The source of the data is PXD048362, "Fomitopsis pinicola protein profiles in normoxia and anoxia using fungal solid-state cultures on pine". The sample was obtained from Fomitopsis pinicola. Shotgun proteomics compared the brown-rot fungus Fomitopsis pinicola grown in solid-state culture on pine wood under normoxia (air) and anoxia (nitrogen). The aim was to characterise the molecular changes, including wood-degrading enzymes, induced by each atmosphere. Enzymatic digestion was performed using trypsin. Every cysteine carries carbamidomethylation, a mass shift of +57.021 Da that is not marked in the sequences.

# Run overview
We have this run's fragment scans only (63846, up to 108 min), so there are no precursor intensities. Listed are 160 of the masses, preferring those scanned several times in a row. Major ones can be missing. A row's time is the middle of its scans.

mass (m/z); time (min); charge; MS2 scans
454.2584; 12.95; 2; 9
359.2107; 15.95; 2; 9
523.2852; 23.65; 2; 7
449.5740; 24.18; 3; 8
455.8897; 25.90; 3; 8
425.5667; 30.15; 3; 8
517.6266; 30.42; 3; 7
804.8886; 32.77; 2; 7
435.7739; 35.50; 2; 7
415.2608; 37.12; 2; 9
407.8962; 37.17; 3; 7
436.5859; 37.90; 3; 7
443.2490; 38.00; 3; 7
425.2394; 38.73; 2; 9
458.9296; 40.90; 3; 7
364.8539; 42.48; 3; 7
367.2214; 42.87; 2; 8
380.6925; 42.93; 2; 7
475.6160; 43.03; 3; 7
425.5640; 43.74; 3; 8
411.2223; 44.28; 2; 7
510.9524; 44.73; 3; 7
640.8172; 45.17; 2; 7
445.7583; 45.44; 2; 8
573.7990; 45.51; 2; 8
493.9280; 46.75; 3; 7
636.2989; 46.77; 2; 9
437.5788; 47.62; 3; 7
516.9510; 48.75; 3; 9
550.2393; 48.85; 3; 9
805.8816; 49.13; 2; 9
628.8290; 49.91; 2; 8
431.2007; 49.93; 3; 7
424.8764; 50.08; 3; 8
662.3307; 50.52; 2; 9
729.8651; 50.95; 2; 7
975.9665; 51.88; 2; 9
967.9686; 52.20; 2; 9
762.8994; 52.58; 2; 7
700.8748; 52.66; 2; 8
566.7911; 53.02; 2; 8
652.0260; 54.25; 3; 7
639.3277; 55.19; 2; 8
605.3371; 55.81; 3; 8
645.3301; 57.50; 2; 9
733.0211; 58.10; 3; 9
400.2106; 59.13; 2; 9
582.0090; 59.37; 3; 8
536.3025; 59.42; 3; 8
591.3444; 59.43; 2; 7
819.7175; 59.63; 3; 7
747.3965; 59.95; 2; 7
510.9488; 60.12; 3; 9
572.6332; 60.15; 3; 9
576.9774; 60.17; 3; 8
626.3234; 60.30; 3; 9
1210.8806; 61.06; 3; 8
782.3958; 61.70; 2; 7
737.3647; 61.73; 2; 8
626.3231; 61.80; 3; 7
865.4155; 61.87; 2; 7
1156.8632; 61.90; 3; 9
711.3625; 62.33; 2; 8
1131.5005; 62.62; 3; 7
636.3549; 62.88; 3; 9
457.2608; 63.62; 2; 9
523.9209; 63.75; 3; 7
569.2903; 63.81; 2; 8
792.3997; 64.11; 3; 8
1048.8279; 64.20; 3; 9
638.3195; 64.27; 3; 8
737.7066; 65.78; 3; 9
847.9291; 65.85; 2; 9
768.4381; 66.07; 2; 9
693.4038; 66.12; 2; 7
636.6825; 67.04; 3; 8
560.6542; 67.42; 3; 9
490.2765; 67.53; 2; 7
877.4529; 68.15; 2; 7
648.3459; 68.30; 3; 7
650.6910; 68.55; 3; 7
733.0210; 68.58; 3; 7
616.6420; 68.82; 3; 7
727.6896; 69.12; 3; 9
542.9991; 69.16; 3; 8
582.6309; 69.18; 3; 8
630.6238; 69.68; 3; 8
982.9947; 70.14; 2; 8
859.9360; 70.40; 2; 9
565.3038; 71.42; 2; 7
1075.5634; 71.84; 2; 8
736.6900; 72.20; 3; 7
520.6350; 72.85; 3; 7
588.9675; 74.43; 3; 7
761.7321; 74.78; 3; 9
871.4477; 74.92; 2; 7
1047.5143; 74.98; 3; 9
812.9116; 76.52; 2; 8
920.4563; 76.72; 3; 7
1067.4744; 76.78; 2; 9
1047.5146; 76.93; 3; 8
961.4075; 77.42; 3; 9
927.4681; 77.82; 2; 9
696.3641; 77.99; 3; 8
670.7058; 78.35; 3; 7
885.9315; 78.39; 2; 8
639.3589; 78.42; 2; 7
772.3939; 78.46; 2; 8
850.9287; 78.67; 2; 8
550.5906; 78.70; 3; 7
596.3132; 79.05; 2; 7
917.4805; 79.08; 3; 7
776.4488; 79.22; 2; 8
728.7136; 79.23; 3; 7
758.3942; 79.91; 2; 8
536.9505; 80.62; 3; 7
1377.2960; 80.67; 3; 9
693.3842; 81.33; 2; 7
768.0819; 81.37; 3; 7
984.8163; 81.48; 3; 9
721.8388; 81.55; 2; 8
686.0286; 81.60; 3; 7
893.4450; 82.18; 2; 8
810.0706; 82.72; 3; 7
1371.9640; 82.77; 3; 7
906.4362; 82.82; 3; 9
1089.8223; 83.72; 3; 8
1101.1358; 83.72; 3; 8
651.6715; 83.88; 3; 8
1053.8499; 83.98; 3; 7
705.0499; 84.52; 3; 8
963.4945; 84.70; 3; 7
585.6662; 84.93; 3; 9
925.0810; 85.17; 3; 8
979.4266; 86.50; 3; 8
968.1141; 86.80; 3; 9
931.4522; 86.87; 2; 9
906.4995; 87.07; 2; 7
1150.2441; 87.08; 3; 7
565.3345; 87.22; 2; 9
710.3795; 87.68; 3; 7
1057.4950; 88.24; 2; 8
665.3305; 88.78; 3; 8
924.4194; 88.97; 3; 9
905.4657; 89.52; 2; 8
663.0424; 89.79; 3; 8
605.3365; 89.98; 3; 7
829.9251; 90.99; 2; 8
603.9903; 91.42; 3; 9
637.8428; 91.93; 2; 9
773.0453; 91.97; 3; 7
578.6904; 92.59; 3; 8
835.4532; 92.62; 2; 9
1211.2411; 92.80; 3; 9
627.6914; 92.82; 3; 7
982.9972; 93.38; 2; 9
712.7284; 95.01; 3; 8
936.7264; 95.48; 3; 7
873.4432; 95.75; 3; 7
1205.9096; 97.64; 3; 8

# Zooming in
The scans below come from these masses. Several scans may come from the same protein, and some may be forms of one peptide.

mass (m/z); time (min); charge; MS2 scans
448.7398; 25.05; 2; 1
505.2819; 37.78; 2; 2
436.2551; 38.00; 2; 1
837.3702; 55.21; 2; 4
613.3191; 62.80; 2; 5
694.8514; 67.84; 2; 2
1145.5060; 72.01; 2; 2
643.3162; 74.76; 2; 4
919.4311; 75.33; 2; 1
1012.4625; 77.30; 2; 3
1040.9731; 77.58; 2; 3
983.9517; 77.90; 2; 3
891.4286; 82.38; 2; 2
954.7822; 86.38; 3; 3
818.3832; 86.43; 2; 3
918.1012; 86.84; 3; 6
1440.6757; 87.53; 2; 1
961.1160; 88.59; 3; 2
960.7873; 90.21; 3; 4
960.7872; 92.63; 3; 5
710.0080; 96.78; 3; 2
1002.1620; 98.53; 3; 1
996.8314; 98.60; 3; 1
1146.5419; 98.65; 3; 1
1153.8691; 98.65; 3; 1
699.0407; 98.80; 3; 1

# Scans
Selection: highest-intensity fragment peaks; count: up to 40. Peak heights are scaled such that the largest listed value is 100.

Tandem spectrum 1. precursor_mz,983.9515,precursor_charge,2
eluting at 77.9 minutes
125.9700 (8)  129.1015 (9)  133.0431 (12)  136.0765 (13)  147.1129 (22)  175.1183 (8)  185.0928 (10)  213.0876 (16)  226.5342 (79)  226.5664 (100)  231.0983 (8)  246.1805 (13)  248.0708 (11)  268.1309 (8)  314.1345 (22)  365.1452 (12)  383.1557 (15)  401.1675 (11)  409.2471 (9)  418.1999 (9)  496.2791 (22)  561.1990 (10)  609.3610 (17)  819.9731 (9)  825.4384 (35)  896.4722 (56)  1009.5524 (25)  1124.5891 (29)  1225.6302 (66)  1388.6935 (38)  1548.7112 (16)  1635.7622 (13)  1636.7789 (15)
Peaks accounted for:
m/z 1225.6302: y11+
m/z 896.4722: y8+
m/z 1388.6935: y12+
m/z 825.4384: y7+
m/z 1124.5891: y10+
m/z 1009.5524: y9+
m/z 496.2791: y4+
m/z 314.1345: b3-H2O+
m/z 147.1129: y1+
m/z 609.3610: y5+
m/z 213.0876: b2-H2O+
m/z 1548.7112: y13+
m/z 1636.7789: y14+ 13C
m/z 246.1805: y2+
m/z 1635.7622: y14+
m/z 136.0765: immonium Y
m/z 133.0431: immonium C(cam)
m/z 401.1675: b4-H2O+
m/z 248.0708: int. SC
m/z 561.1990: b5-H2O+
m/z 409.2471: y3+
m/z 129.1015: y1-H2O+
m/z 231.0983: b2+
Proposed sequence: ETTSCYTDLASELSYVK 99%

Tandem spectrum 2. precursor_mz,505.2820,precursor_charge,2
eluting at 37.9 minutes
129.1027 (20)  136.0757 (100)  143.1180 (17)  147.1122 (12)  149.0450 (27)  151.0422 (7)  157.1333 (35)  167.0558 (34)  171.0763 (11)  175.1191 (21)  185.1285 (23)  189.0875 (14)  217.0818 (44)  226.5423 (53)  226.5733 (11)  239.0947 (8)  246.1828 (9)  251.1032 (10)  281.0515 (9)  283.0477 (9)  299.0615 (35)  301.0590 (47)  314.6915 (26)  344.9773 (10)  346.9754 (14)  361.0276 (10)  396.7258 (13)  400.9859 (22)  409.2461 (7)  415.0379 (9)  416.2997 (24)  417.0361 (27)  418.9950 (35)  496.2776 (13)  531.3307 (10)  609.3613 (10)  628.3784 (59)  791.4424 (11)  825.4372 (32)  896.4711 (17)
Compared with scan 1, the neutral mass is about 957.34 Da lighter. Shared peaks include scan 1's y1+, y2+, y3+, y4+, y5+, y7+ and y8+.
Peaks accounted for:
m/z 136.0757: immonium Y
m/z 157.1333: a2+
m/z 825.4372: y7+
m/z 185.1285: b2+
m/z 129.1027: y1-H2O+
m/z 896.4711: y8+
m/z 496.2776: y4+
m/z 147.1122: y1+
m/z 609.3613: y5+
m/z 246.1828: y2+
m/z 409.2461: y3+
Proposed sequence: LASELSYVK 99%

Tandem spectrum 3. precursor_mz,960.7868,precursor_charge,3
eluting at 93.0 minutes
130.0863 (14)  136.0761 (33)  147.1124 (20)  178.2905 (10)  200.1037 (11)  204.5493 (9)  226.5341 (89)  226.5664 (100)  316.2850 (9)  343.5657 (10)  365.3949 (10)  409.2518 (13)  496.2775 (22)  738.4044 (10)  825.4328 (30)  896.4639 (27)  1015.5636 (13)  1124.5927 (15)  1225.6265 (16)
Compared with scan 1, this peptide measures about 913.45 Da heavier. Recurring here: scan 1's y1+, y3+, y4+, y7+, y8+, y10+ and y11+.
Peaks accounted for:
m/z 136.0761: immonium Y
m/z 825.4328: y7+
m/z 896.4639: y8+
m/z 496.2775: y4+
m/z 147.1124: y1+
m/z 1225.6265: y11+
m/z 1124.5927: y10+
m/z 130.0863: y1-NH3+
m/z 409.2518: y3+
m/z 200.1037: b2+
m/z 738.4044: y6+
Proposed sequence: QAILSETGGGETTSCYTDLASELSYVK 90%

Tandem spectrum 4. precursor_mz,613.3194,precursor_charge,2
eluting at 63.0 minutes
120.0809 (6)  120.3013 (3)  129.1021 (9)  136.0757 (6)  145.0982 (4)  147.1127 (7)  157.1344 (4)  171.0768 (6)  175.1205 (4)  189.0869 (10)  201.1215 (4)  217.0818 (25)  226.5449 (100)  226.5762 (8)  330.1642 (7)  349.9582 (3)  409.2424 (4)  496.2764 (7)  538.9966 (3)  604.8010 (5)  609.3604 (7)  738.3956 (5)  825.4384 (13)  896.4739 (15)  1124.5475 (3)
Relative to scan 2, the neutral mass is about 216.07 Da heavier. Shared peaks include scan 2's y1+, y3+, y4+, y5+, y7+ and y8+.
Peaks accounted for:
m/z 217.0818: b2+
m/z 896.4739: y8+
m/z 825.4384: y7+
m/z 189.0869: a2+
m/z 129.1021: y1-H2O+
m/z 330.1642: b3+
m/z 147.1127: y1+
m/z 496.2764: y4+
m/z 609.3604: y5+
m/z 136.0757: immonium Y
m/z 738.3956: y6+
m/z 604.8010: precursor-NH3++
m/z 409.2424: y3+
m/z 201.1215: int. LS
Proposed sequence: TDLASELSYVK 99%

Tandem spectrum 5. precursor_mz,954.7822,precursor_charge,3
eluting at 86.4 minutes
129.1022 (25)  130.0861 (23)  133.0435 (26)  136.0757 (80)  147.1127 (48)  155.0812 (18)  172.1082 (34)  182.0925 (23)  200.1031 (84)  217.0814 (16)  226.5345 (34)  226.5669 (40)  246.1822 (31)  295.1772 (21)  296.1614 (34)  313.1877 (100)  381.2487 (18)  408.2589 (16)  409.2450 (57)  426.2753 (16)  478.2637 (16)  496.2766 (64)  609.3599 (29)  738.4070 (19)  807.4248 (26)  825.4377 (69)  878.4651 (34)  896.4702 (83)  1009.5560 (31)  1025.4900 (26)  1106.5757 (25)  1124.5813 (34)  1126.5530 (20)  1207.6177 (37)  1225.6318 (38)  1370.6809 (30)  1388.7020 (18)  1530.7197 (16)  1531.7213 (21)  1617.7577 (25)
Peaks accounted for: none
Proposed sequence: unassigned

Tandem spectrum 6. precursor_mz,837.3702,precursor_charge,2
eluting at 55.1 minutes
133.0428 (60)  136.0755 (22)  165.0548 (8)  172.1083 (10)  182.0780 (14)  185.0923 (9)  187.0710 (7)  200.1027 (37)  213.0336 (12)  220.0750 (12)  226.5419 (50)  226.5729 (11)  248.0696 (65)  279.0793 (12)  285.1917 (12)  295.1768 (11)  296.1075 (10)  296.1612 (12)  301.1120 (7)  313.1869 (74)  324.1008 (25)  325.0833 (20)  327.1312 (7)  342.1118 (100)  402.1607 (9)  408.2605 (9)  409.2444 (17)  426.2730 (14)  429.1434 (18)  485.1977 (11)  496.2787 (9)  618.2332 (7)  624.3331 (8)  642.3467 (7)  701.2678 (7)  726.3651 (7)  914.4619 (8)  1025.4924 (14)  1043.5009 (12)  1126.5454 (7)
Peaks accounted for:
m/z 342.1118: y2+
m/z 313.1869: b3+
m/z 248.0696: int. SC
m/z 133.0428: immonium C(cam)
m/z 200.1027: b2+
m/z 324.1008: y2-H2O+
m/z 136.0755: immonium Y
m/z 429.1434: y3+
m/z 409.2444: b4-NH3+
m/z 426.2730: b4+
m/z 1025.4924: b11-H2O+
m/z 296.1612: b3-NH3+
m/z 1043.5009: b11+
m/z 285.1917: a3+
m/z 220.0750: int. SC-CO
m/z 295.1768: b3-H2O+
m/z 172.1083: a2+
m/z 408.2605: b4-H2O+
m/z 496.2787: b5-NH3+
m/z 624.3331: b6-H2O+
m/z 914.4619: b10+
m/z 301.1120: int. GGGE
m/z 187.0710: int. GE
m/z 642.3467: b6+
m/z 1126.5454: b12-H2O+
m/z 726.3651: b7-NH3+
Proposed sequence: QAILSETGGGETTSCY 99%

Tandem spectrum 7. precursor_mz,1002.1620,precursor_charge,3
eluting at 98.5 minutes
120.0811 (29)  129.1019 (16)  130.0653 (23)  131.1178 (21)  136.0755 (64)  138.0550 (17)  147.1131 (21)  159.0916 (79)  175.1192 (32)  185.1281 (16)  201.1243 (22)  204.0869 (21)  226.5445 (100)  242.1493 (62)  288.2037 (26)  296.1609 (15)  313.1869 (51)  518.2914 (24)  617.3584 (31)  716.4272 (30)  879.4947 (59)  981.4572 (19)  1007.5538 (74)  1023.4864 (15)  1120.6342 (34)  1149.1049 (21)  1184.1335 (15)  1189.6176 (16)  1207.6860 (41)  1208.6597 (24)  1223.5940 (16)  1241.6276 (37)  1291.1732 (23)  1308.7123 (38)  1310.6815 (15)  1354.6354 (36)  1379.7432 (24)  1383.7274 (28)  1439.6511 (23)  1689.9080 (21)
Peaks accounted for:
m/z 159.0916: immonium W
m/z 1007.5538: y8+
m/z 136.0755: immonium Y
m/z 242.1493: int. LQ
m/z 879.4947: y7+
m/z 1207.6860: y10+
m/z 1308.7123: y11+
m/z 1120.6342: y9+
m/z 175.1192: y1+
m/z 617.3584: y5+
m/z 716.4272: y6+
m/z 288.2037: y2+
m/z 518.2914: y4+
m/z 1379.7432: y12+
m/z 1439.6511: b13+
m/z 201.1243: int. TV
m/z 1223.5940: b11+
Proposed sequence: GLM[+15.9949]NEPHDLTVSEWATSLQYVVTELR 98%

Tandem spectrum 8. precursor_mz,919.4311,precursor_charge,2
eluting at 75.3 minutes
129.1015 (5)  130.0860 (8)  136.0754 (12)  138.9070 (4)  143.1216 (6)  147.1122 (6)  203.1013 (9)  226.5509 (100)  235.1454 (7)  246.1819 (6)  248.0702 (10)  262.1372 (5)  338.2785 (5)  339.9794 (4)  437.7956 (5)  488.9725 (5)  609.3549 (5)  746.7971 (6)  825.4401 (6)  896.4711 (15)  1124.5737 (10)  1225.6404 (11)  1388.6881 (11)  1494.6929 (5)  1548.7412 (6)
Against scan 1, the neutral mass is about 129.04 Da lighter. Recurring here: scan 1's y2+, y5+, y7+, y8+, y10+, y11+, y12+ and y13+.
Peaks accounted for:
m/z 896.4711: y8+
m/z 136.0754: immonium Y
m/z 1388.6881: y12+
m/z 1225.6404: y11+
m/z 248.0702: int. SC
m/z 1124.5737: y10+
m/z 203.1013: b2+
m/z 130.0860: y1-NH3+
m/z 147.1122: y1+
m/z 246.1819: y2+
m/z 1548.7412: y13+
m/z 825.4401: y7+
m/z 262.1372: a3+
m/z 129.1015: y1-H2O+
m/z 609.3549: y5+
Proposed sequence: TTSCYTDLASELSYVK 99%

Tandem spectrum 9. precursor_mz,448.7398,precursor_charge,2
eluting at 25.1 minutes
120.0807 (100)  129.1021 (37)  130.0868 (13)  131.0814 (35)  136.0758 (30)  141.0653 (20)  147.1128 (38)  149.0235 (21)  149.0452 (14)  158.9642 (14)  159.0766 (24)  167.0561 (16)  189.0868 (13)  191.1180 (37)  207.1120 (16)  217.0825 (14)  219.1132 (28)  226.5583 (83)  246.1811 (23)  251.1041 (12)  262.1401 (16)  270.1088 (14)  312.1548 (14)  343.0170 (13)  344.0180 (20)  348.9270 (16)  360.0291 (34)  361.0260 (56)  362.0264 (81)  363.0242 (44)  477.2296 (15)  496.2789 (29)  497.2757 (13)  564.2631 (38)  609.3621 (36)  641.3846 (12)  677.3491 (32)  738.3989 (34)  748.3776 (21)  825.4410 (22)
Relative to scan 2, the neutral mass is about 113.08 Da lighter. Shared peaks include that scan's y1+, y2+, y4+, y5+ and y7+.
Peaks accounted for:
m/z 147.1128: y1+
m/z 129.1021: y1-H2O+
m/z 609.3621: y5+
m/z 131.0814: a2+
m/z 738.3989: y6+
m/z 136.0758: immonium Y
m/z 496.2789: y4+
m/z 159.0766: b2+
m/z 246.1811: y2+
m/z 825.4410: y7+
m/z 141.0653: b2-H2O+
m/z 270.1088: b3-H2O+
m/z 130.0868: y1-NH3+
Proposed sequence: ASELSYVK 99%

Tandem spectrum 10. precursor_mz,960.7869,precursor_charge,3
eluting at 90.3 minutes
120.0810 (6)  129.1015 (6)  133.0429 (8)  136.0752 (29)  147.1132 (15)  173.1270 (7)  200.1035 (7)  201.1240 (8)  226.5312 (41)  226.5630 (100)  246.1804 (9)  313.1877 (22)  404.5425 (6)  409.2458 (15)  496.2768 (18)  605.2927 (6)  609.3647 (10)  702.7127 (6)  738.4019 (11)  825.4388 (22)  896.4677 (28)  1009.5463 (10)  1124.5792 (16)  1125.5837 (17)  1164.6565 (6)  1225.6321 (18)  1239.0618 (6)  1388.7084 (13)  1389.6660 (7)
The same precursor as scan 3, but 3 min earlier. The peaks in common include that scan's y1+, y3+, y4+, y6+, y7+, y8+, y10+ and y11+.
Peaks accounted for:
m/z 136.0752: immonium Y
m/z 896.4677: y8+
m/z 313.1877: b3+
m/z 825.4388: y7+
m/z 496.2768: y4+
m/z 1225.6321: y11+
m/z 1125.5837: y10+ 13C
m/z 1124.5792: y10+
m/z 409.2458: y3+
m/z 147.1132: y1+
m/z 1388.7084: y12+
m/z 738.4019: y6+
m/z 609.3647: y5+
m/z 1009.5463: y9+
m/z 246.1804: y2+
m/z 133.0429: immonium C(cam)
m/z 201.1240: int. LS
m/z 200.1035: b2+
m/z 173.1270: int. LS-CO
m/z 129.1015: y1-H2O+
Proposed sequence: QAILSETGGGETTSCYTDLASELSYVK 99%

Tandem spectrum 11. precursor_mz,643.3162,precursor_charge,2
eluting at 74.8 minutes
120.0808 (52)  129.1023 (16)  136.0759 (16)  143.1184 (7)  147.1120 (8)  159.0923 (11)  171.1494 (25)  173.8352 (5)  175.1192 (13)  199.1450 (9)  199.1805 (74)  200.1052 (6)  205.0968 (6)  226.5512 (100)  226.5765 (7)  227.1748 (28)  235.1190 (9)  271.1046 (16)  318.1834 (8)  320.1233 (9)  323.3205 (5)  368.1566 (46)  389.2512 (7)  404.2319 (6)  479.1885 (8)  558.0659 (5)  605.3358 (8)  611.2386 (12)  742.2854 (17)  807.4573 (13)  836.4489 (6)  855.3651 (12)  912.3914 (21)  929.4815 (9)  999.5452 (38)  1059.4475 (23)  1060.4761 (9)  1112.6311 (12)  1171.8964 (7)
Peaks accounted for:
m/z 199.1805: a2+
m/z 120.0808: immonium F
m/z 368.1566: y3+
m/z 227.1748: b2+
m/z 1059.4475: y9+
m/z 912.3914: y8+
m/z 742.2854: y6+
m/z 271.1046: y2+
m/z 611.2386: y5+
m/z 855.3651: y7+
m/z 235.1190: int. PH
m/z 318.1834: int. IFG
m/z 479.1885: y4-H2O+
m/z 205.0968: int. FG
Proposed sequence: IIFGLMNEPHD 70%; or IIFGIMNEPHD 25%

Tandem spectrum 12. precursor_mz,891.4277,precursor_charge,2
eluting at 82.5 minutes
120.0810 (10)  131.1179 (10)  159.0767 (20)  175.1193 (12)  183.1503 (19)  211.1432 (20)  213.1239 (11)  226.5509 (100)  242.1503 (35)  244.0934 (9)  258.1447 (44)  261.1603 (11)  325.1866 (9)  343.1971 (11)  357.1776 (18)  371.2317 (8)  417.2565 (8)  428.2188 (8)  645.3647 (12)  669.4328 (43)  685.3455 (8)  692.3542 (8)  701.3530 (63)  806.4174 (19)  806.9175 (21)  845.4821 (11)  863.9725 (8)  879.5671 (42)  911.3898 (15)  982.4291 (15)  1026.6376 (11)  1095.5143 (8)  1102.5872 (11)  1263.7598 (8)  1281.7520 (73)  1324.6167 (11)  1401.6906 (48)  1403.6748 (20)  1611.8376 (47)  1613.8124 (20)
Peaks accounted for:
m/z 159.0767: b2+
m/z 911.3898: y8+
m/z 982.4291: y9+
m/z 175.1193: y1+
m/z 1324.6167: y12+
m/z 1095.5143: y10+
Proposed sequence: ASIWTQLAAEYGSNDR 80%; or anything else 20%

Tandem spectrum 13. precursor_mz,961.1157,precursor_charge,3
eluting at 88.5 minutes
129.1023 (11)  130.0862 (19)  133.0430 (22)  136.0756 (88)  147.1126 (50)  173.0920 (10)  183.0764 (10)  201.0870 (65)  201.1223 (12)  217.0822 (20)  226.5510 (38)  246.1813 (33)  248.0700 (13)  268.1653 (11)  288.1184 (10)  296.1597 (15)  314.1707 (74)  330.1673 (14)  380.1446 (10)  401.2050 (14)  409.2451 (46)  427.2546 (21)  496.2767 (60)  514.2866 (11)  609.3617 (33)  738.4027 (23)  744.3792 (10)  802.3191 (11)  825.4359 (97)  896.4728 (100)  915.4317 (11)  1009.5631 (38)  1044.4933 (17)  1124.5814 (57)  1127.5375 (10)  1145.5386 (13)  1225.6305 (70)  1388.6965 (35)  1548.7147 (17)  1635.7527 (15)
Relative to scan 10, the neutral mass is about 0.99 Da heavier. The peaks in common include that scan's y5+, y6+, y7+, y8+, y9+, y10+, y11+ and y12+. Moved by the same mass: scan 10's b2+ to 201.0870, b3+ to 314.1707.
Peaks accounted for:
m/z 896.4728: y8+
m/z 825.4359: y7+
m/z 136.0756: immonium Y
m/z 314.1707: b3+
m/z 1225.6305: y11+
m/z 201.0870: b2+
m/z 496.2767: y4+
m/z 1124.5814: y10+
m/z 147.1126: y1+
m/z 409.2451: y3+
m/z 1009.5631: y9+
m/z 1388.6965: y12+
m/z 246.1813: y2+
m/z 609.3617: y5+
m/z 738.4027: y6+
m/z 133.0430: immonium C(cam)
m/z 427.2546: b4+
m/z 217.0822: int. SE
m/z 130.0862: y1-NH3+
m/z 1548.7147: y13+
m/z 1044.4933: b11+
m/z 1635.7527: y14+
m/z 296.1597: b3-H2O+
m/z 330.1673: int. LSE
m/z 401.2050: int. TDLA
m/z 1145.5386: b12+
m/z 248.0700: int. SC
m/z 201.1223: int. LS
m/z 129.1023: y1-H2O+
m/z 514.2866: b5+
m/z 744.3792: b7+
m/z 183.0764: b2-H2O+
m/z 380.1446: int. YTD
m/z 288.1184: int. ETG
m/z 173.0920: a2+
Proposed sequence: Q[+0.9840]AILSETGGGETTSCYTDLASELSYVK 98%

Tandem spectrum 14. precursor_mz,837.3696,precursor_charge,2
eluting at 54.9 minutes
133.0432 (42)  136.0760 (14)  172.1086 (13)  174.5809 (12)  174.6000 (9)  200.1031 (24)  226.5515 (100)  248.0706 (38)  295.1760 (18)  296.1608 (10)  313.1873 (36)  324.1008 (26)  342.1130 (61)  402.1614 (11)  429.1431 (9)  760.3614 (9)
Same precursor as scan 6 and at about the same time. The peaks in common include scan 6's b2+, b3+, y2+ and y3+.
Peaks accounted for:
m/z 342.1130: y2+
m/z 133.0432: immonium C(cam)
m/z 248.0706: int. SC
m/z 313.1873: b3+
m/z 324.1008: y2-H2O+
m/z 200.1031: b2+
m/z 295.1760: b3-H2O+
m/z 136.0760: immonium Y
m/z 172.1086: a2+
m/z 296.1608: b3-NH3+
m/z 429.1431: y3+
Proposed sequence: QAILSETGGGETTSCY 90%

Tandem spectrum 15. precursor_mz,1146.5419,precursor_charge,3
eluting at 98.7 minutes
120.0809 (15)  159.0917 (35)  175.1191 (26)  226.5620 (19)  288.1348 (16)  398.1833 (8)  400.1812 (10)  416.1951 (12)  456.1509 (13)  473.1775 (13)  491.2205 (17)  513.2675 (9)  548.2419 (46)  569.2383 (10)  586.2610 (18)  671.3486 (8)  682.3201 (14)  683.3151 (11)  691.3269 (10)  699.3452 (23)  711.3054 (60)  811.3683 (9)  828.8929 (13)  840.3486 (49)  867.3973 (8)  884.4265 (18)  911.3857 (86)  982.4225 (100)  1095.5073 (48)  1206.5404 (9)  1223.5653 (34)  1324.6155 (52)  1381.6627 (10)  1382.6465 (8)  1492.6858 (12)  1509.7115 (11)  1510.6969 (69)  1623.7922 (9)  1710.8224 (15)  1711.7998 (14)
Peaks accounted for:
m/z 982.4225: y9+
m/z 911.3857: y8+
m/z 1510.6969: y13+
m/z 711.3054: y6+
m/z 1324.6155: y12+
m/z 840.3486: y7+
m/z 548.2419: y5+
m/z 159.0917: immonium W
m/z 1223.5653: y11+
m/z 175.1191: y1+
m/z 699.3452: b6+
m/z 586.2610: b5+
m/z 884.4265: b8+
m/z 491.2205: y4+
m/z 288.1348: int. WT
m/z 1710.8224: y15+
m/z 120.0809: immonium F
m/z 682.3201: b6-NH3+
m/z 473.1775: b4+
m/z 456.1509: b4-NH3+
m/z 416.1951: int. WTQ
m/z 1492.6858: b15-NH3+
m/z 1509.7115: b15+
m/z 569.2383: b5-NH3+
m/z 400.1812: int. NGDI
m/z 1206.5404: y11-NH3+
m/z 671.3486: a6+
m/z 867.3973: b8-NH3+
m/z 398.1833: int. WTQ-H2O
Proposed sequence: WNGDIIGQGGPTNAQFASIWTQLAAEYGSNDR 99%

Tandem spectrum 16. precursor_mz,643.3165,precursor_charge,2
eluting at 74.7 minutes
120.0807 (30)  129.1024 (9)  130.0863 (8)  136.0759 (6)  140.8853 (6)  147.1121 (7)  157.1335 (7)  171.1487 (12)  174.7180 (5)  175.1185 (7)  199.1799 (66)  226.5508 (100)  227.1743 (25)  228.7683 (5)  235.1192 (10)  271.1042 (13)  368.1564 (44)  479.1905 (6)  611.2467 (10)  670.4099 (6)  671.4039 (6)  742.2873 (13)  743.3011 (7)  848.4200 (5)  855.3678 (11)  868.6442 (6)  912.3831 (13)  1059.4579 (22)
Peaks accounted for:
m/z 199.1799: a2+
m/z 368.1564: y3+
m/z 120.0807: immonium F
m/z 227.1743: b2+
m/z 1059.4579: y9+
m/z 912.3831: y8+
m/z 271.1042: y2+
m/z 742.2873: y6+
m/z 855.3678: y7+
m/z 611.2467: y5+
m/z 235.1192: int. PH
m/z 479.1905: y4-H2O+
Proposed sequence: IIFGLMNEPHD 70%; or IIFGIMNEPHD 25%

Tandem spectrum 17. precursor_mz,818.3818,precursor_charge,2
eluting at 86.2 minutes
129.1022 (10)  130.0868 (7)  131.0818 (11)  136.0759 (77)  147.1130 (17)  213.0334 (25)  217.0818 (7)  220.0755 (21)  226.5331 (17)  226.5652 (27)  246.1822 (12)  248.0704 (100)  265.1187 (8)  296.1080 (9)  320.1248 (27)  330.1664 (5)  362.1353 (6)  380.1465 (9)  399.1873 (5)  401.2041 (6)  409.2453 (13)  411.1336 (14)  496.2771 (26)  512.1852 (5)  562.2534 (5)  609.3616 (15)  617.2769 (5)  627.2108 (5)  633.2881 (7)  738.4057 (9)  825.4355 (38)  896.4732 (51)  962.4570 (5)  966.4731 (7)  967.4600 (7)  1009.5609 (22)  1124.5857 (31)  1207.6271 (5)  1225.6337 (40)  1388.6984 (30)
Against scan 8, this peptide measures about 202.10 Da lighter. Recurring here: that scan's y1+, y2+, y5+, y7+, y8+, y10+, y11+ and y12+.
Peaks accounted for:
m/z 248.0704: b2+
m/z 136.0759: immonium Y
m/z 896.4732: y8+
m/z 1225.6337: y11+
m/z 825.4355: y7+
m/z 1124.5857: y10+
m/z 1388.6984: y12+
m/z 496.2771: y4+
m/z 1009.5609: y9+
m/z 220.0755: a2+
m/z 147.1130: y1+
m/z 609.3616: y5+
m/z 411.1336: b3+
m/z 409.2453: y3+
m/z 246.1822: y2+
m/z 129.1022: y1-H2O+
m/z 738.4057: y6+
m/z 380.1465: int. YTD
m/z 265.1187: int. YT
m/z 130.0868: y1-NH3+
m/z 217.0818: int. TD
m/z 362.1353: int. YTD-H2O
m/z 401.2041: int. TDLA
m/z 512.1852: b4+
m/z 1207.6271: y11-H2O+
m/z 330.1664: int. TDL
m/z 627.2108: b5+
Proposed sequence: SCYTDLASELSYVK 99%

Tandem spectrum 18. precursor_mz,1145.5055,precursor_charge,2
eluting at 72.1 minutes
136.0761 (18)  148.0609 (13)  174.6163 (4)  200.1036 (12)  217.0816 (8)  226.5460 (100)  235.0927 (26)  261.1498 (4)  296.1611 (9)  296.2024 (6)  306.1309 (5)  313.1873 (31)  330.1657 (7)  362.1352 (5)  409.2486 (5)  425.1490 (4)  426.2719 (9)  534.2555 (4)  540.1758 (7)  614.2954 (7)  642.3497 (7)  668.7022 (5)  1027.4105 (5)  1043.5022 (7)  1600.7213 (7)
Relative to scan 3, this peptide measures about 590.34 Da lighter. The peaks in common include scan 3's b2+. Moved by the same mass: scan 3's y6+ to 148.0609 (y1+ here), y7+ to 235.0927 (y2+ here), y8+ to 306.1309 (y3+ here).
Peaks accounted for:
m/z 313.1873: b3+
m/z 235.0927: y2+
m/z 136.0761: immonium Y
m/z 148.0609: y1+
m/z 200.1036: b2+
m/z 426.2719: b4+
m/z 296.1611: b3-NH3+
m/z 217.0816: y2-H2O+
m/z 330.1657: int. LSE
m/z 540.1758: int. CYTD
m/z 1043.5022: b11+
m/z 642.3497: b6+
m/z 306.1309: y3+
m/z 409.2486: b4-NH3+
m/z 1027.4105: y9-H2O+
m/z 425.1490: int. CYT
Proposed sequence: QAILSETGGGETTSCYTDLASE 90%

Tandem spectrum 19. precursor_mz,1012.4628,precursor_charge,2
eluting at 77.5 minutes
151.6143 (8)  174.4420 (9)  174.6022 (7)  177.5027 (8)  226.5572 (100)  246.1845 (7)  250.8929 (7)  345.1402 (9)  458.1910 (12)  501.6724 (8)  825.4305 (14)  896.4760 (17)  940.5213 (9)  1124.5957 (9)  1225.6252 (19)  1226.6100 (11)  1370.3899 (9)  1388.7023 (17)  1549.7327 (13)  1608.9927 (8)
Compared with scan 1, the neutral mass is about 57.02 Da heavier. The peaks in common include that scan's y2+, y7+, y8+, y10+, y11+ and y12+.
Peaks accounted for:
m/z 1225.6252: y11+
m/z 1388.7023: y12+
m/z 896.4760: y8+
m/z 825.4305: y7+
m/z 458.1910: b5-H2O+
m/z 1124.5957: y10+
m/z 246.1845: y2+
Proposed sequence: GETTSCYTDLASELSYVK 90%

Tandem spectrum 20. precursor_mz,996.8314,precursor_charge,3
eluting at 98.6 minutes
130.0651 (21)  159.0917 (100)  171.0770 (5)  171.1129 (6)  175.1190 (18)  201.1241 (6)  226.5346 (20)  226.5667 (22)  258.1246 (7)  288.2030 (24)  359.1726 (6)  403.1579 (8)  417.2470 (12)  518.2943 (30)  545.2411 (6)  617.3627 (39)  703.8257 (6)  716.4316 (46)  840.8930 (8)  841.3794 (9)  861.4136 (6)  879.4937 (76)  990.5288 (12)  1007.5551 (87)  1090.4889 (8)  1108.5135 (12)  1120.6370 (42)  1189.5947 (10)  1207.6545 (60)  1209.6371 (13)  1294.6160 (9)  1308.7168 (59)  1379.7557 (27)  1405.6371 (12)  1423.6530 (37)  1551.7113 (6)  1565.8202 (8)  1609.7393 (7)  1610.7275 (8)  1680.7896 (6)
Against scan 7, the neutral mass is about 15.99 Da lighter. The peaks in common include that scan's y4+, y5+, y6+, y7+, y8+, y9+, y11+ and y12+. Shifted by that mass: scan 7's b13+ to 1423.6530.
Peaks accounted for:
m/z 159.0917: immonium W
m/z 1007.5551: y8+
m/z 879.4937: y7+
m/z 1308.7168: y11+
m/z 716.4316: y6+
m/z 1120.6370: y9+
m/z 617.3627: y5+
m/z 1423.6530: b13+
m/z 518.2943: y4+
m/z 1379.7557: y12+
m/z 288.2030: y2+
m/z 175.1190: y1+
m/z 1405.6371: b13-H2O+
m/z 990.5288: y8-NH3+
m/z 1108.5135: b10+
m/z 417.2470: y3+
m/z 1294.6160: b12+
m/z 840.8930: b15++
m/z 1565.8202: y13+
m/z 1090.4889: b10-H2O+
m/z 1609.7393: b14+
m/z 258.1246: int. WA
m/z 1680.7896: b15+
m/z 545.2411: b5+
m/z 171.1129: b2+
m/z 703.8257: b13-NH3++
m/z 201.1241: int. TV
m/z 359.1726: int. LMN
Proposed sequence: GLMNEPHDLTVSEWATSLQYVVTELR 99%

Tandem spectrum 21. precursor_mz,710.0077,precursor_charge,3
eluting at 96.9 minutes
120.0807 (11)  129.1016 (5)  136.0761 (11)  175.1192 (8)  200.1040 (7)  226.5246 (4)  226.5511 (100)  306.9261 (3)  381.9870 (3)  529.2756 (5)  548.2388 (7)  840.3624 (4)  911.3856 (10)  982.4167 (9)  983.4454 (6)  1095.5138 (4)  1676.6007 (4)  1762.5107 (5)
Relative to scan 15, this peptide measures about 1309.60 Da lighter. Recurring here: scan 15's y1+, y5+, y7+, y8+ and y9+. Shifted by that mass: that scan's b15+ to 200.1040 (b2+ here).
Peaks accounted for:
m/z 136.0761: immonium Y
m/z 120.0807: immonium F
m/z 911.3856: y8+
m/z 982.4167: y9+
m/z 175.1192: y1+
m/z 200.1040: b2+
m/z 548.2388: y5+
m/z 529.2756: int. IWTQ
m/z 1095.5138: y10+
m/z 840.3624: y7+
Proposed sequence: AQFASIWTQLAAEYGSNDR 90%

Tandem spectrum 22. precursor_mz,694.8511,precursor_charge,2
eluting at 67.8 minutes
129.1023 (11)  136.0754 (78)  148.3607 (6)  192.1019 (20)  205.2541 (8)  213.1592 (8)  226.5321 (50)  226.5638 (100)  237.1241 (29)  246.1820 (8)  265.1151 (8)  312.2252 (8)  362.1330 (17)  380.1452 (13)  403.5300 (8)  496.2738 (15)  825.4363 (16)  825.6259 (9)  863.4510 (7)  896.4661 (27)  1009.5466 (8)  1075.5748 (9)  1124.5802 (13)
Compared with scan 4, the neutral mass is about 163.06 Da heavier. Shared peaks include that scan's y4+, y7+ and y8+. Moved by the same mass: that scan's b2+ to 380.1452 (b3+ here).
Peaks accounted for:
m/z 136.0754: immonium Y
m/z 237.1241: a2+
m/z 896.4661: y8+
m/z 362.1330: b3-H2O+
m/z 825.4363: y7+
m/z 496.2738: y4+
m/z 1124.5802: y10+
m/z 380.1452: b3+
m/z 129.1023: y1-H2O+
m/z 265.1151: b2+
m/z 1009.5466: y9+
m/z 246.1820: y2+
Proposed sequence: YTDLASELSYVK 99%

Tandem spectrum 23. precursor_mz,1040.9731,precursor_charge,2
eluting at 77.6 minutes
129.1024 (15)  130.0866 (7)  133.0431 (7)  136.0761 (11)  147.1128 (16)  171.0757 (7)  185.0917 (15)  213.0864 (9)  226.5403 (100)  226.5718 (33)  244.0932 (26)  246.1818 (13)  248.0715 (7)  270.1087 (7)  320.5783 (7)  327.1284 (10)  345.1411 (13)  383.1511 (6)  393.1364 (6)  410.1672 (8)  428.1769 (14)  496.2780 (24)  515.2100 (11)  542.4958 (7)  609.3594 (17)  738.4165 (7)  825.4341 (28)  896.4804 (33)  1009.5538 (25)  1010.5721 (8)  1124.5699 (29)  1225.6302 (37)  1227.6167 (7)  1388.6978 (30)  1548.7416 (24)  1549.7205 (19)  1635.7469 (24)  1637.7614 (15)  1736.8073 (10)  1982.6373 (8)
Compared with scan 19, this peptide measures about 57.02 Da heavier. The peaks in common include that scan's y2+, y7+, y8+, y11+ and y12+.
Peaks accounted for:
m/z 1225.6302: y11+
m/z 896.4804: y8+
m/z 1388.6978: y12+
m/z 1124.5699: y10+
m/z 825.4341: y7+
m/z 244.0932: b3+
m/z 1009.5538: y9+
m/z 496.2780: y4+
m/z 1635.7469: y14+
m/z 1548.7416: y13+
m/z 609.3594: y5+
m/z 147.1128: y1+
m/z 129.1024: y1-H2O+
m/z 428.1769: b5-H2O+
m/z 246.1818: y2+
m/z 345.1411: b4+
m/z 136.0761: immonium Y
m/z 515.2100: b6-H2O+
m/z 1736.8073: y15+
m/z 327.1284: b4-H2O+
m/z 133.0431: immonium C(cam)
m/z 738.4165: y6+
m/z 248.0715: int. SC
m/z 130.0866: y1-NH3+
Proposed sequence: GGETTSCYTDLASELSYVK 99%

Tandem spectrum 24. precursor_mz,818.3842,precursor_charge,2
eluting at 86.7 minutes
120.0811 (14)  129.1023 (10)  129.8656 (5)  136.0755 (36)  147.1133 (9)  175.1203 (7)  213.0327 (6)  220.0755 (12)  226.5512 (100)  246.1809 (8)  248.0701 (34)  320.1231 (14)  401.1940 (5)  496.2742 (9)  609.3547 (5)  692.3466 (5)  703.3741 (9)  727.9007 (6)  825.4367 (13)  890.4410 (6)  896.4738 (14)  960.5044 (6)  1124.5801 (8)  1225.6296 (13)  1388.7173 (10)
Same precursor as scan 17 and at about the same time. The peaks in common include scan 17's y1+, y2+, y4+, y5+, y7+, y8+, y10+ and y11+.
Peaks accounted for:
m/z 136.0755: immonium Y
m/z 248.0701: b2+
m/z 896.4738: y8+
m/z 825.4367: y7+
m/z 1225.6296: y11+
m/z 220.0755: a2+
m/z 129.1023: y1-H2O+
m/z 147.1133: y1+
m/z 496.2742: y4+
m/z 246.1809: y2+
m/z 1124.5801: y10+
m/z 609.3547: y5+
Proposed sequence: SCYTDLASELSYVK 99%

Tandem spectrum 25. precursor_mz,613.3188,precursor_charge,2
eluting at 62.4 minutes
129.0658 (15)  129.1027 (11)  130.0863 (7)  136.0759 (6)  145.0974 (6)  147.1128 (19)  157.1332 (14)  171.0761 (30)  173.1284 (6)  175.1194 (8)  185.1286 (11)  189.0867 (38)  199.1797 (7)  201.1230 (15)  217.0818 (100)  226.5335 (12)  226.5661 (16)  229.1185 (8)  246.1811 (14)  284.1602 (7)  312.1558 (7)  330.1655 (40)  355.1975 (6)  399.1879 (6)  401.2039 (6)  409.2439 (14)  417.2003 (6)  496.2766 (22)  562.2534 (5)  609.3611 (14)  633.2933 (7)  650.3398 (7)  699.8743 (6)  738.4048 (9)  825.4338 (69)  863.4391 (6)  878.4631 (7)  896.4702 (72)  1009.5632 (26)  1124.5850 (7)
Same precursor as scan 4. The peaks in common include that scan's b3+, y1+, y3+, y4+, y5+, y6+, y7+ and y8+.
Peaks accounted for:
m/z 217.0818: b2+
m/z 896.4702: y8+
m/z 825.4338: y7+
m/z 330.1655: b3+
m/z 189.0867: a2+
m/z 1009.5632: y9+
m/z 496.2766: y4+
m/z 147.1128: y1+
m/z 201.1230: int. LS
m/z 157.1332: int. LA-CO
m/z 609.3611: y5+
m/z 246.1811: y2+
m/z 409.2439: y3+
m/z 129.1027: y1-H2O+
m/z 185.1286: int. LA
m/z 738.4048: y6+
m/z 229.1185: int. DL
m/z 130.0863: y1-NH3+
m/z 312.1558: b3-H2O+
m/z 1124.5850: y10+
m/z 878.4631: y8-H2O+
m/z 136.0759: immonium Y
m/z 401.2039: b4+
m/z 417.2003: int. SELS
m/z 173.1284: int. LS-CO
Proposed sequence: TDLASELSYVK 99%

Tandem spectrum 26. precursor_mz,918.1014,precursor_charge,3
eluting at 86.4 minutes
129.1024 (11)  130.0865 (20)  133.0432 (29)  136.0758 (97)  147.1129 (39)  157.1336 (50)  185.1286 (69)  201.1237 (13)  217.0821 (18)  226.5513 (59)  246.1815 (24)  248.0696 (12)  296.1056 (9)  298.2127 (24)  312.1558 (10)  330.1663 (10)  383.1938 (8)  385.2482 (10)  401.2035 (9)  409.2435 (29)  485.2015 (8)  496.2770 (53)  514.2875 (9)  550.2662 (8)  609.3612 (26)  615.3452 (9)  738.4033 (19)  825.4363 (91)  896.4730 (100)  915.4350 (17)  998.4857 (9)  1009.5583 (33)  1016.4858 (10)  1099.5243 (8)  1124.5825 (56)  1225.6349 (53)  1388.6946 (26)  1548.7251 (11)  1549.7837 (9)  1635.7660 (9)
Compared with scan 3, the neutral mass is about 128.06 Da lighter. Shared peaks include that scan's y1+, y3+, y4+, y6+, y7+, y8+, y10+ and y11+.
Peaks accounted for:
m/z 896.4730: y8+
m/z 136.0758: immonium Y
m/z 825.4363: y7+
m/z 185.1286: b2+
m/z 1124.5825: y10+
m/z 496.2770: y4+
m/z 1225.6349: y11+
m/z 157.1336: a2+
m/z 147.1129: y1+
m/z 1009.5583: y9+
m/z 133.0432: immonium C(cam)
m/z 409.2435: y3+
m/z 609.3612: y5+
m/z 1388.6946: y12+
m/z 246.1815: y2+
m/z 298.2127: b3+
m/z 130.0865: y1-NH3+
m/z 738.4033: y6+
m/z 217.0821: int. SE
m/z 915.4350: b10+
m/z 201.1237: int. LS
m/z 248.0696: int. SC
m/z 1548.7251: y13+
m/z 129.1024: y1-H2O+
m/z 1016.4858: b11+
m/z 330.1663: int. LSE
m/z 385.2482: b4+
m/z 312.1558: int. LSE-H2O
m/z 401.2035: int. TDLA
m/z 998.4857: b11-H2O+
m/z 1635.7660: y14+
m/z 514.2875: b5+
m/z 1099.5243: b12-H2O+
Proposed sequence: AILSETGGGETTSCYTDLASELSYVK 99%

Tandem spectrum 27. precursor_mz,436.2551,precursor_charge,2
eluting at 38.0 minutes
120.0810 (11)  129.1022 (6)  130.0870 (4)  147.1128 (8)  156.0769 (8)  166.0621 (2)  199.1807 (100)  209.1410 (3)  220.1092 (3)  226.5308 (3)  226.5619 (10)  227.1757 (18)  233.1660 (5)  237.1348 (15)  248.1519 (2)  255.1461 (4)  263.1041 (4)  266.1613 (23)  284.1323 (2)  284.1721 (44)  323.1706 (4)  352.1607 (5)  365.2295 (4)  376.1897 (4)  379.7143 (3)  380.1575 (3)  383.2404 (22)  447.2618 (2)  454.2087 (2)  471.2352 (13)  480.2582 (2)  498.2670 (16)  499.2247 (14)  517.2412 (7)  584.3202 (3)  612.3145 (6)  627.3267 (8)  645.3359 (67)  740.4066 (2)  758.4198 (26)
Peaks accounted for:
m/z 199.1807: a2+
m/z 645.3359: y5+
m/z 284.1721: y2+
m/z 758.4198: y6+
m/z 266.1613: y2-H2O+
m/z 383.2404: y3+
m/z 227.1757: b2+
m/z 498.2670: y4+
m/z 237.1348: int. VH
m/z 120.0810: immonium F
m/z 147.1128: y1+
m/z 627.3267: y5-H2O+
m/z 129.1022: y1-H2O+
m/z 352.1607: int. DVH
m/z 365.2295: y3-H2O+
m/z 376.1897: int. LFD
m/z 323.1706: y5++
m/z 130.0870: y1-NH3+
m/z 263.1041: int. FD
m/z 379.7143: y6++
m/z 209.1410: int. VH-CO
m/z 740.4066: y6-H2O+
m/z 480.2582: y4-H2O+
Proposed sequence: LLFDVHK 95%

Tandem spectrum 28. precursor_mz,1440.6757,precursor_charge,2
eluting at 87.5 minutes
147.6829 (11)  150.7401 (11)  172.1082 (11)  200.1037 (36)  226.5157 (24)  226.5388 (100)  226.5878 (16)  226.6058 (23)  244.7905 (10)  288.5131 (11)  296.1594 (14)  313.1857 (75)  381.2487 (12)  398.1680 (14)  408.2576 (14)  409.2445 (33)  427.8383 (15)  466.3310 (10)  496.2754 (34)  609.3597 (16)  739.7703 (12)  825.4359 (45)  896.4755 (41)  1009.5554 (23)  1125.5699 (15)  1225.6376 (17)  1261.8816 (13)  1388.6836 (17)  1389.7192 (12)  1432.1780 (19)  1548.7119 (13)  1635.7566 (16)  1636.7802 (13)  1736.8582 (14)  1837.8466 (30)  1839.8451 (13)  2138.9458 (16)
The same neutral mass as scan 3, in a different charge state, but 5 min earlier. The peaks in common include scan 3's b2+, y3+, y4+, y7+, y8+ and y11+.
Peaks accounted for:
m/z 313.1857: b3+
m/z 825.4359: y7+
m/z 896.4755: y8+
m/z 200.1037: b2+
m/z 496.2754: y4+
m/z 409.2445: y3+
m/z 1837.8466: y16+
m/z 1009.5554: y9+
m/z 1432.1780: precursor-NH3++
m/z 1225.6376: y11+
m/z 1388.6836: y12+
m/z 609.3597: y5+
m/z 1635.7566: y14+
m/z 296.1594: b3-NH3+
m/z 408.2576: b4-H2O+
m/z 1548.7119: y13+
m/z 172.1082: a2+
Proposed sequence: QAILSETGGGETTSCYTDLASELSYVK 99%

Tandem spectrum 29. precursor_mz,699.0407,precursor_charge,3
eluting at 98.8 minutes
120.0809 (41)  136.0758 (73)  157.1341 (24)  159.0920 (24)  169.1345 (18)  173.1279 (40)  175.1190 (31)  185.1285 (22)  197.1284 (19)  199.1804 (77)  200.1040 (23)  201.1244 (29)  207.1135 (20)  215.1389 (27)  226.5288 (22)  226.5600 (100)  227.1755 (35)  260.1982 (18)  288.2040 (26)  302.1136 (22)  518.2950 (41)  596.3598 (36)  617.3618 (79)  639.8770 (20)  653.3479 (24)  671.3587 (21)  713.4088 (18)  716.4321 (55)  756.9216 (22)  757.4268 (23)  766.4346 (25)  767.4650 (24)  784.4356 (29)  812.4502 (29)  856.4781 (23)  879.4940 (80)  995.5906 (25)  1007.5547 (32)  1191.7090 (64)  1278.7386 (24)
Compared with scan 20, the neutral mass is about 893.37 Da lighter. Recurring here: that scan's y1+, y2+, y4+, y5+, y6+, y7+ and y8+. Shifted by that mass: scan 20's b10+ to 215.1389 (b2+ here).
Peaks accounted for:
m/z 879.4940: y7+
m/z 617.3618: y5+
m/z 136.0758: immonium Y
m/z 716.4321: y6+
m/z 518.2950: y4+
m/z 1007.5547: y8+
m/z 175.1190: y1+
m/z 215.1389: b2+
m/z 288.2040: y2+
m/z 159.0920: immonium W
m/z 197.1284: b2-H2O+
Proposed sequence: LTVSEWATSLQYVVTELR 90%

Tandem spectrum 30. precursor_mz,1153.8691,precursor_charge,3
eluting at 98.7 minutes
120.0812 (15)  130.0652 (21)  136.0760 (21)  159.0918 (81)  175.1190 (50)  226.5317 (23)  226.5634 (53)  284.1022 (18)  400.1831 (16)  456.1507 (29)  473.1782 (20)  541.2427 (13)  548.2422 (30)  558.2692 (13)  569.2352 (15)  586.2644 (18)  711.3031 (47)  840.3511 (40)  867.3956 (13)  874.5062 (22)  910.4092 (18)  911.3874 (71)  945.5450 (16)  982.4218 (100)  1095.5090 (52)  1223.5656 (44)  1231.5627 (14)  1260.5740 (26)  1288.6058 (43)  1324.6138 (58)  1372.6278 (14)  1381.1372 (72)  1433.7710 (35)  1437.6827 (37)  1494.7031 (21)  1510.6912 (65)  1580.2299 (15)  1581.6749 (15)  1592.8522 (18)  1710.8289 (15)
Peaks accounted for: none
Proposed sequence: not identified

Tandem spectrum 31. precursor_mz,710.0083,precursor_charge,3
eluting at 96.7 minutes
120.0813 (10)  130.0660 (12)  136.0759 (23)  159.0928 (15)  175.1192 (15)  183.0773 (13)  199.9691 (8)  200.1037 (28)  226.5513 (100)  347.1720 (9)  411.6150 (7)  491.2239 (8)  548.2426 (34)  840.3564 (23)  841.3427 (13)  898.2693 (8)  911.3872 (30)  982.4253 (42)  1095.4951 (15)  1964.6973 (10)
The same precursor as scan 21 and at about the same time. The peaks in common include that scan's b2+, y1+, y5+, y7+, y8+ and y9+.
Peaks accounted for:
m/z 982.4253: y9+
m/z 548.2426: y5+
m/z 911.3872: y8+
m/z 200.1037: b2+
m/z 840.3564: y7+
m/z 136.0759: immonium Y
m/z 159.0928: immonium W
m/z 175.1192: y1+
m/z 183.0773: b2-NH3+
m/z 120.0813: immonium F
m/z 347.1720: b3+
m/z 491.2239: y4+
Proposed sequence: AQFASIWTQLAAEYGSNDR 99%

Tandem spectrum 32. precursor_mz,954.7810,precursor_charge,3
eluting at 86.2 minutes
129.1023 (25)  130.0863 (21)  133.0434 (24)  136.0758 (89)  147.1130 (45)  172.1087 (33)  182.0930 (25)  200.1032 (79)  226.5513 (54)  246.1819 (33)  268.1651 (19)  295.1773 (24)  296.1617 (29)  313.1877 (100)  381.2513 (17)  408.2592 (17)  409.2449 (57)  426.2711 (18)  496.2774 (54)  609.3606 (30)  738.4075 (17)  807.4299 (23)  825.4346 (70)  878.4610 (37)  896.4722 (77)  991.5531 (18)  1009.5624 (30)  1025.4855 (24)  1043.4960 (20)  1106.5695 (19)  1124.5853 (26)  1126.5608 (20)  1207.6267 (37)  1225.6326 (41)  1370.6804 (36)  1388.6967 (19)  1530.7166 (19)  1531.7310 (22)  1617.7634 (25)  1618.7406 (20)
Peaks accounted for:
m/z 313.1877: b3+
m/z 136.0758: immonium Y
m/z 200.1032: b2+
m/z 896.4722: y8+
m/z 825.4346: y7+
m/z 409.2449: y3+
m/z 496.2774: y4+
m/z 147.1130: y1+
m/z 1207.6267: y11+
m/z 878.4610: y8-H2O+
m/z 1370.6804: y12+
m/z 246.1819: y2+
m/z 172.1087: a2+
m/z 1009.5624: y9+
m/z 609.3606: y5+
m/z 296.1617: b3-NH3+
m/z 1124.5853: y10+
m/z 129.1023: y1-H2O+
m/z 182.0930: b2-H2O+
m/z 1617.7634: y14+
m/z 133.0434: immonium C(cam)
m/z 1025.4855: b11-H2O+
m/z 295.1773: b3-H2O+
m/z 807.4299: y7-H2O+
m/z 1531.7310: y13+ 13C
m/z 130.0863: y1-NH3+
m/z 1043.4960: b11+
m/z 1530.7166: y13+
m/z 1106.5695: y10-H2O+
m/z 426.2711: b4+
m/z 991.5531: y9-H2O+
m/z 408.2592: b4-H2O+
m/z 738.4075: y6+
Proposed sequence: QAILSETGGGETTSCYT[-18.0106]DLASELSYVK 45%; or QAILSETGGGETTS[-18.0106]CYTDLASELSYVK 15%; or QAILSETGGGETTSCYTD[-18.0106]LASELSYVK 10%; or anything else 30%

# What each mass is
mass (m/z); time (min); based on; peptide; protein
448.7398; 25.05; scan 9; ASELSYVK; cellulase (S8EE09)
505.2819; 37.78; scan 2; LASELSYVK; cellulase (S8EE09)
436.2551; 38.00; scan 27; LLFDVHK; cellulase (S8EE09)
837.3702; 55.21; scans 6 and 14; QAILSETGGGETTSCY; cellulase (S8EE09)
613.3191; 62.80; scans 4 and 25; TDLASELSYVK; cellulase (S8EE09)
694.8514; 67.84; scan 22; YTDLASELSYVK; cellulase (S8EE09)
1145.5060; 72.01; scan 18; QAILSETGGGETTSCYTDLASE; cellulase (S8EE09)
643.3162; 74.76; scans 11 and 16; IIFGLMNEPHD (I or L uncertain); cellulase (S8EE09)
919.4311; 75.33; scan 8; TTSCYTDLASELSYVK; cellulase (S8EE09)
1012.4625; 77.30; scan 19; GETTSCYTDLASELSYVK; cellulase (S8EE09)
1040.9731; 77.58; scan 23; GGETTSCYTDLASELSYVK; cellulase (S8EE09)
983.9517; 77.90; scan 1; ETTSCYTDLASELSYVK; cellulase (S8EE09)
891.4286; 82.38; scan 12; ASIWTQLAAEYGSNDR (uncertain); cellulase (S8EE09), if the peptide is right
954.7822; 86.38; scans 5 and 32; QAILSETGGGETTSCYT[-18.0106]DLASELSYVK (only a guess); cellulase (S8EE09), if the peptide is right
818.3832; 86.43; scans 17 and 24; SCYTDLASELSYVK; cellulase (S8EE09)
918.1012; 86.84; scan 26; AILSETGGGETTSCYTDLASELSYVK; cellulase (S8EE09)
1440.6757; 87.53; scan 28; QAILSETGGGETTSCYTDLASELSYVK; cellulase (S8EE09)
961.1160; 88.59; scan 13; Q[+0.9840]AILSETGGGETTSCYTDLASELSYVK; cellulase (S8EE09)
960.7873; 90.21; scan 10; QAILSETGGGETTSCYTDLASELSYVK; cellulase (S8EE09)
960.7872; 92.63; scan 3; QAILSETGGGETTSCYTDLASELSYVK; cellulase (S8EE09)
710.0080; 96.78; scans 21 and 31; AQFASIWTQLAAEYGSNDR; cellulase (S8EE09)
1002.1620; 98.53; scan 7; GLM[+15.9949]NEPHDLTVSEWATSLQYVVTELR; cellulase (S8EE09)
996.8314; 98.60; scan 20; GLMNEPHDLTVSEWATSLQYVVTELR; cellulase (S8EE09)
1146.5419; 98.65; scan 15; WNGDIIGQGGPTNAQFASIWTQLAAEYGSNDR; cellulase (S8EE09)
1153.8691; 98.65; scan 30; unknown; -
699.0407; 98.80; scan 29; LTVSEWATSLQYVVTELR; cellulase (S8EE09)

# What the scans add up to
- Scans 1, 2, 3, 4, 6, 7, 8, 9, 10, 11, 13, 14, 15, 16, 17, 18, 19, 20, 21, 22, 23, 24, 25, 26, 27, 28, 29 and 31: 19 peptides of cellulase (FOMPIDRAFT_100175, S8EE09, Fomitopsis schrenkii). These scans cover residues 120-180, 222-228 and 263-289 of its 335 residues. Scans 12 and 32 may belong here too.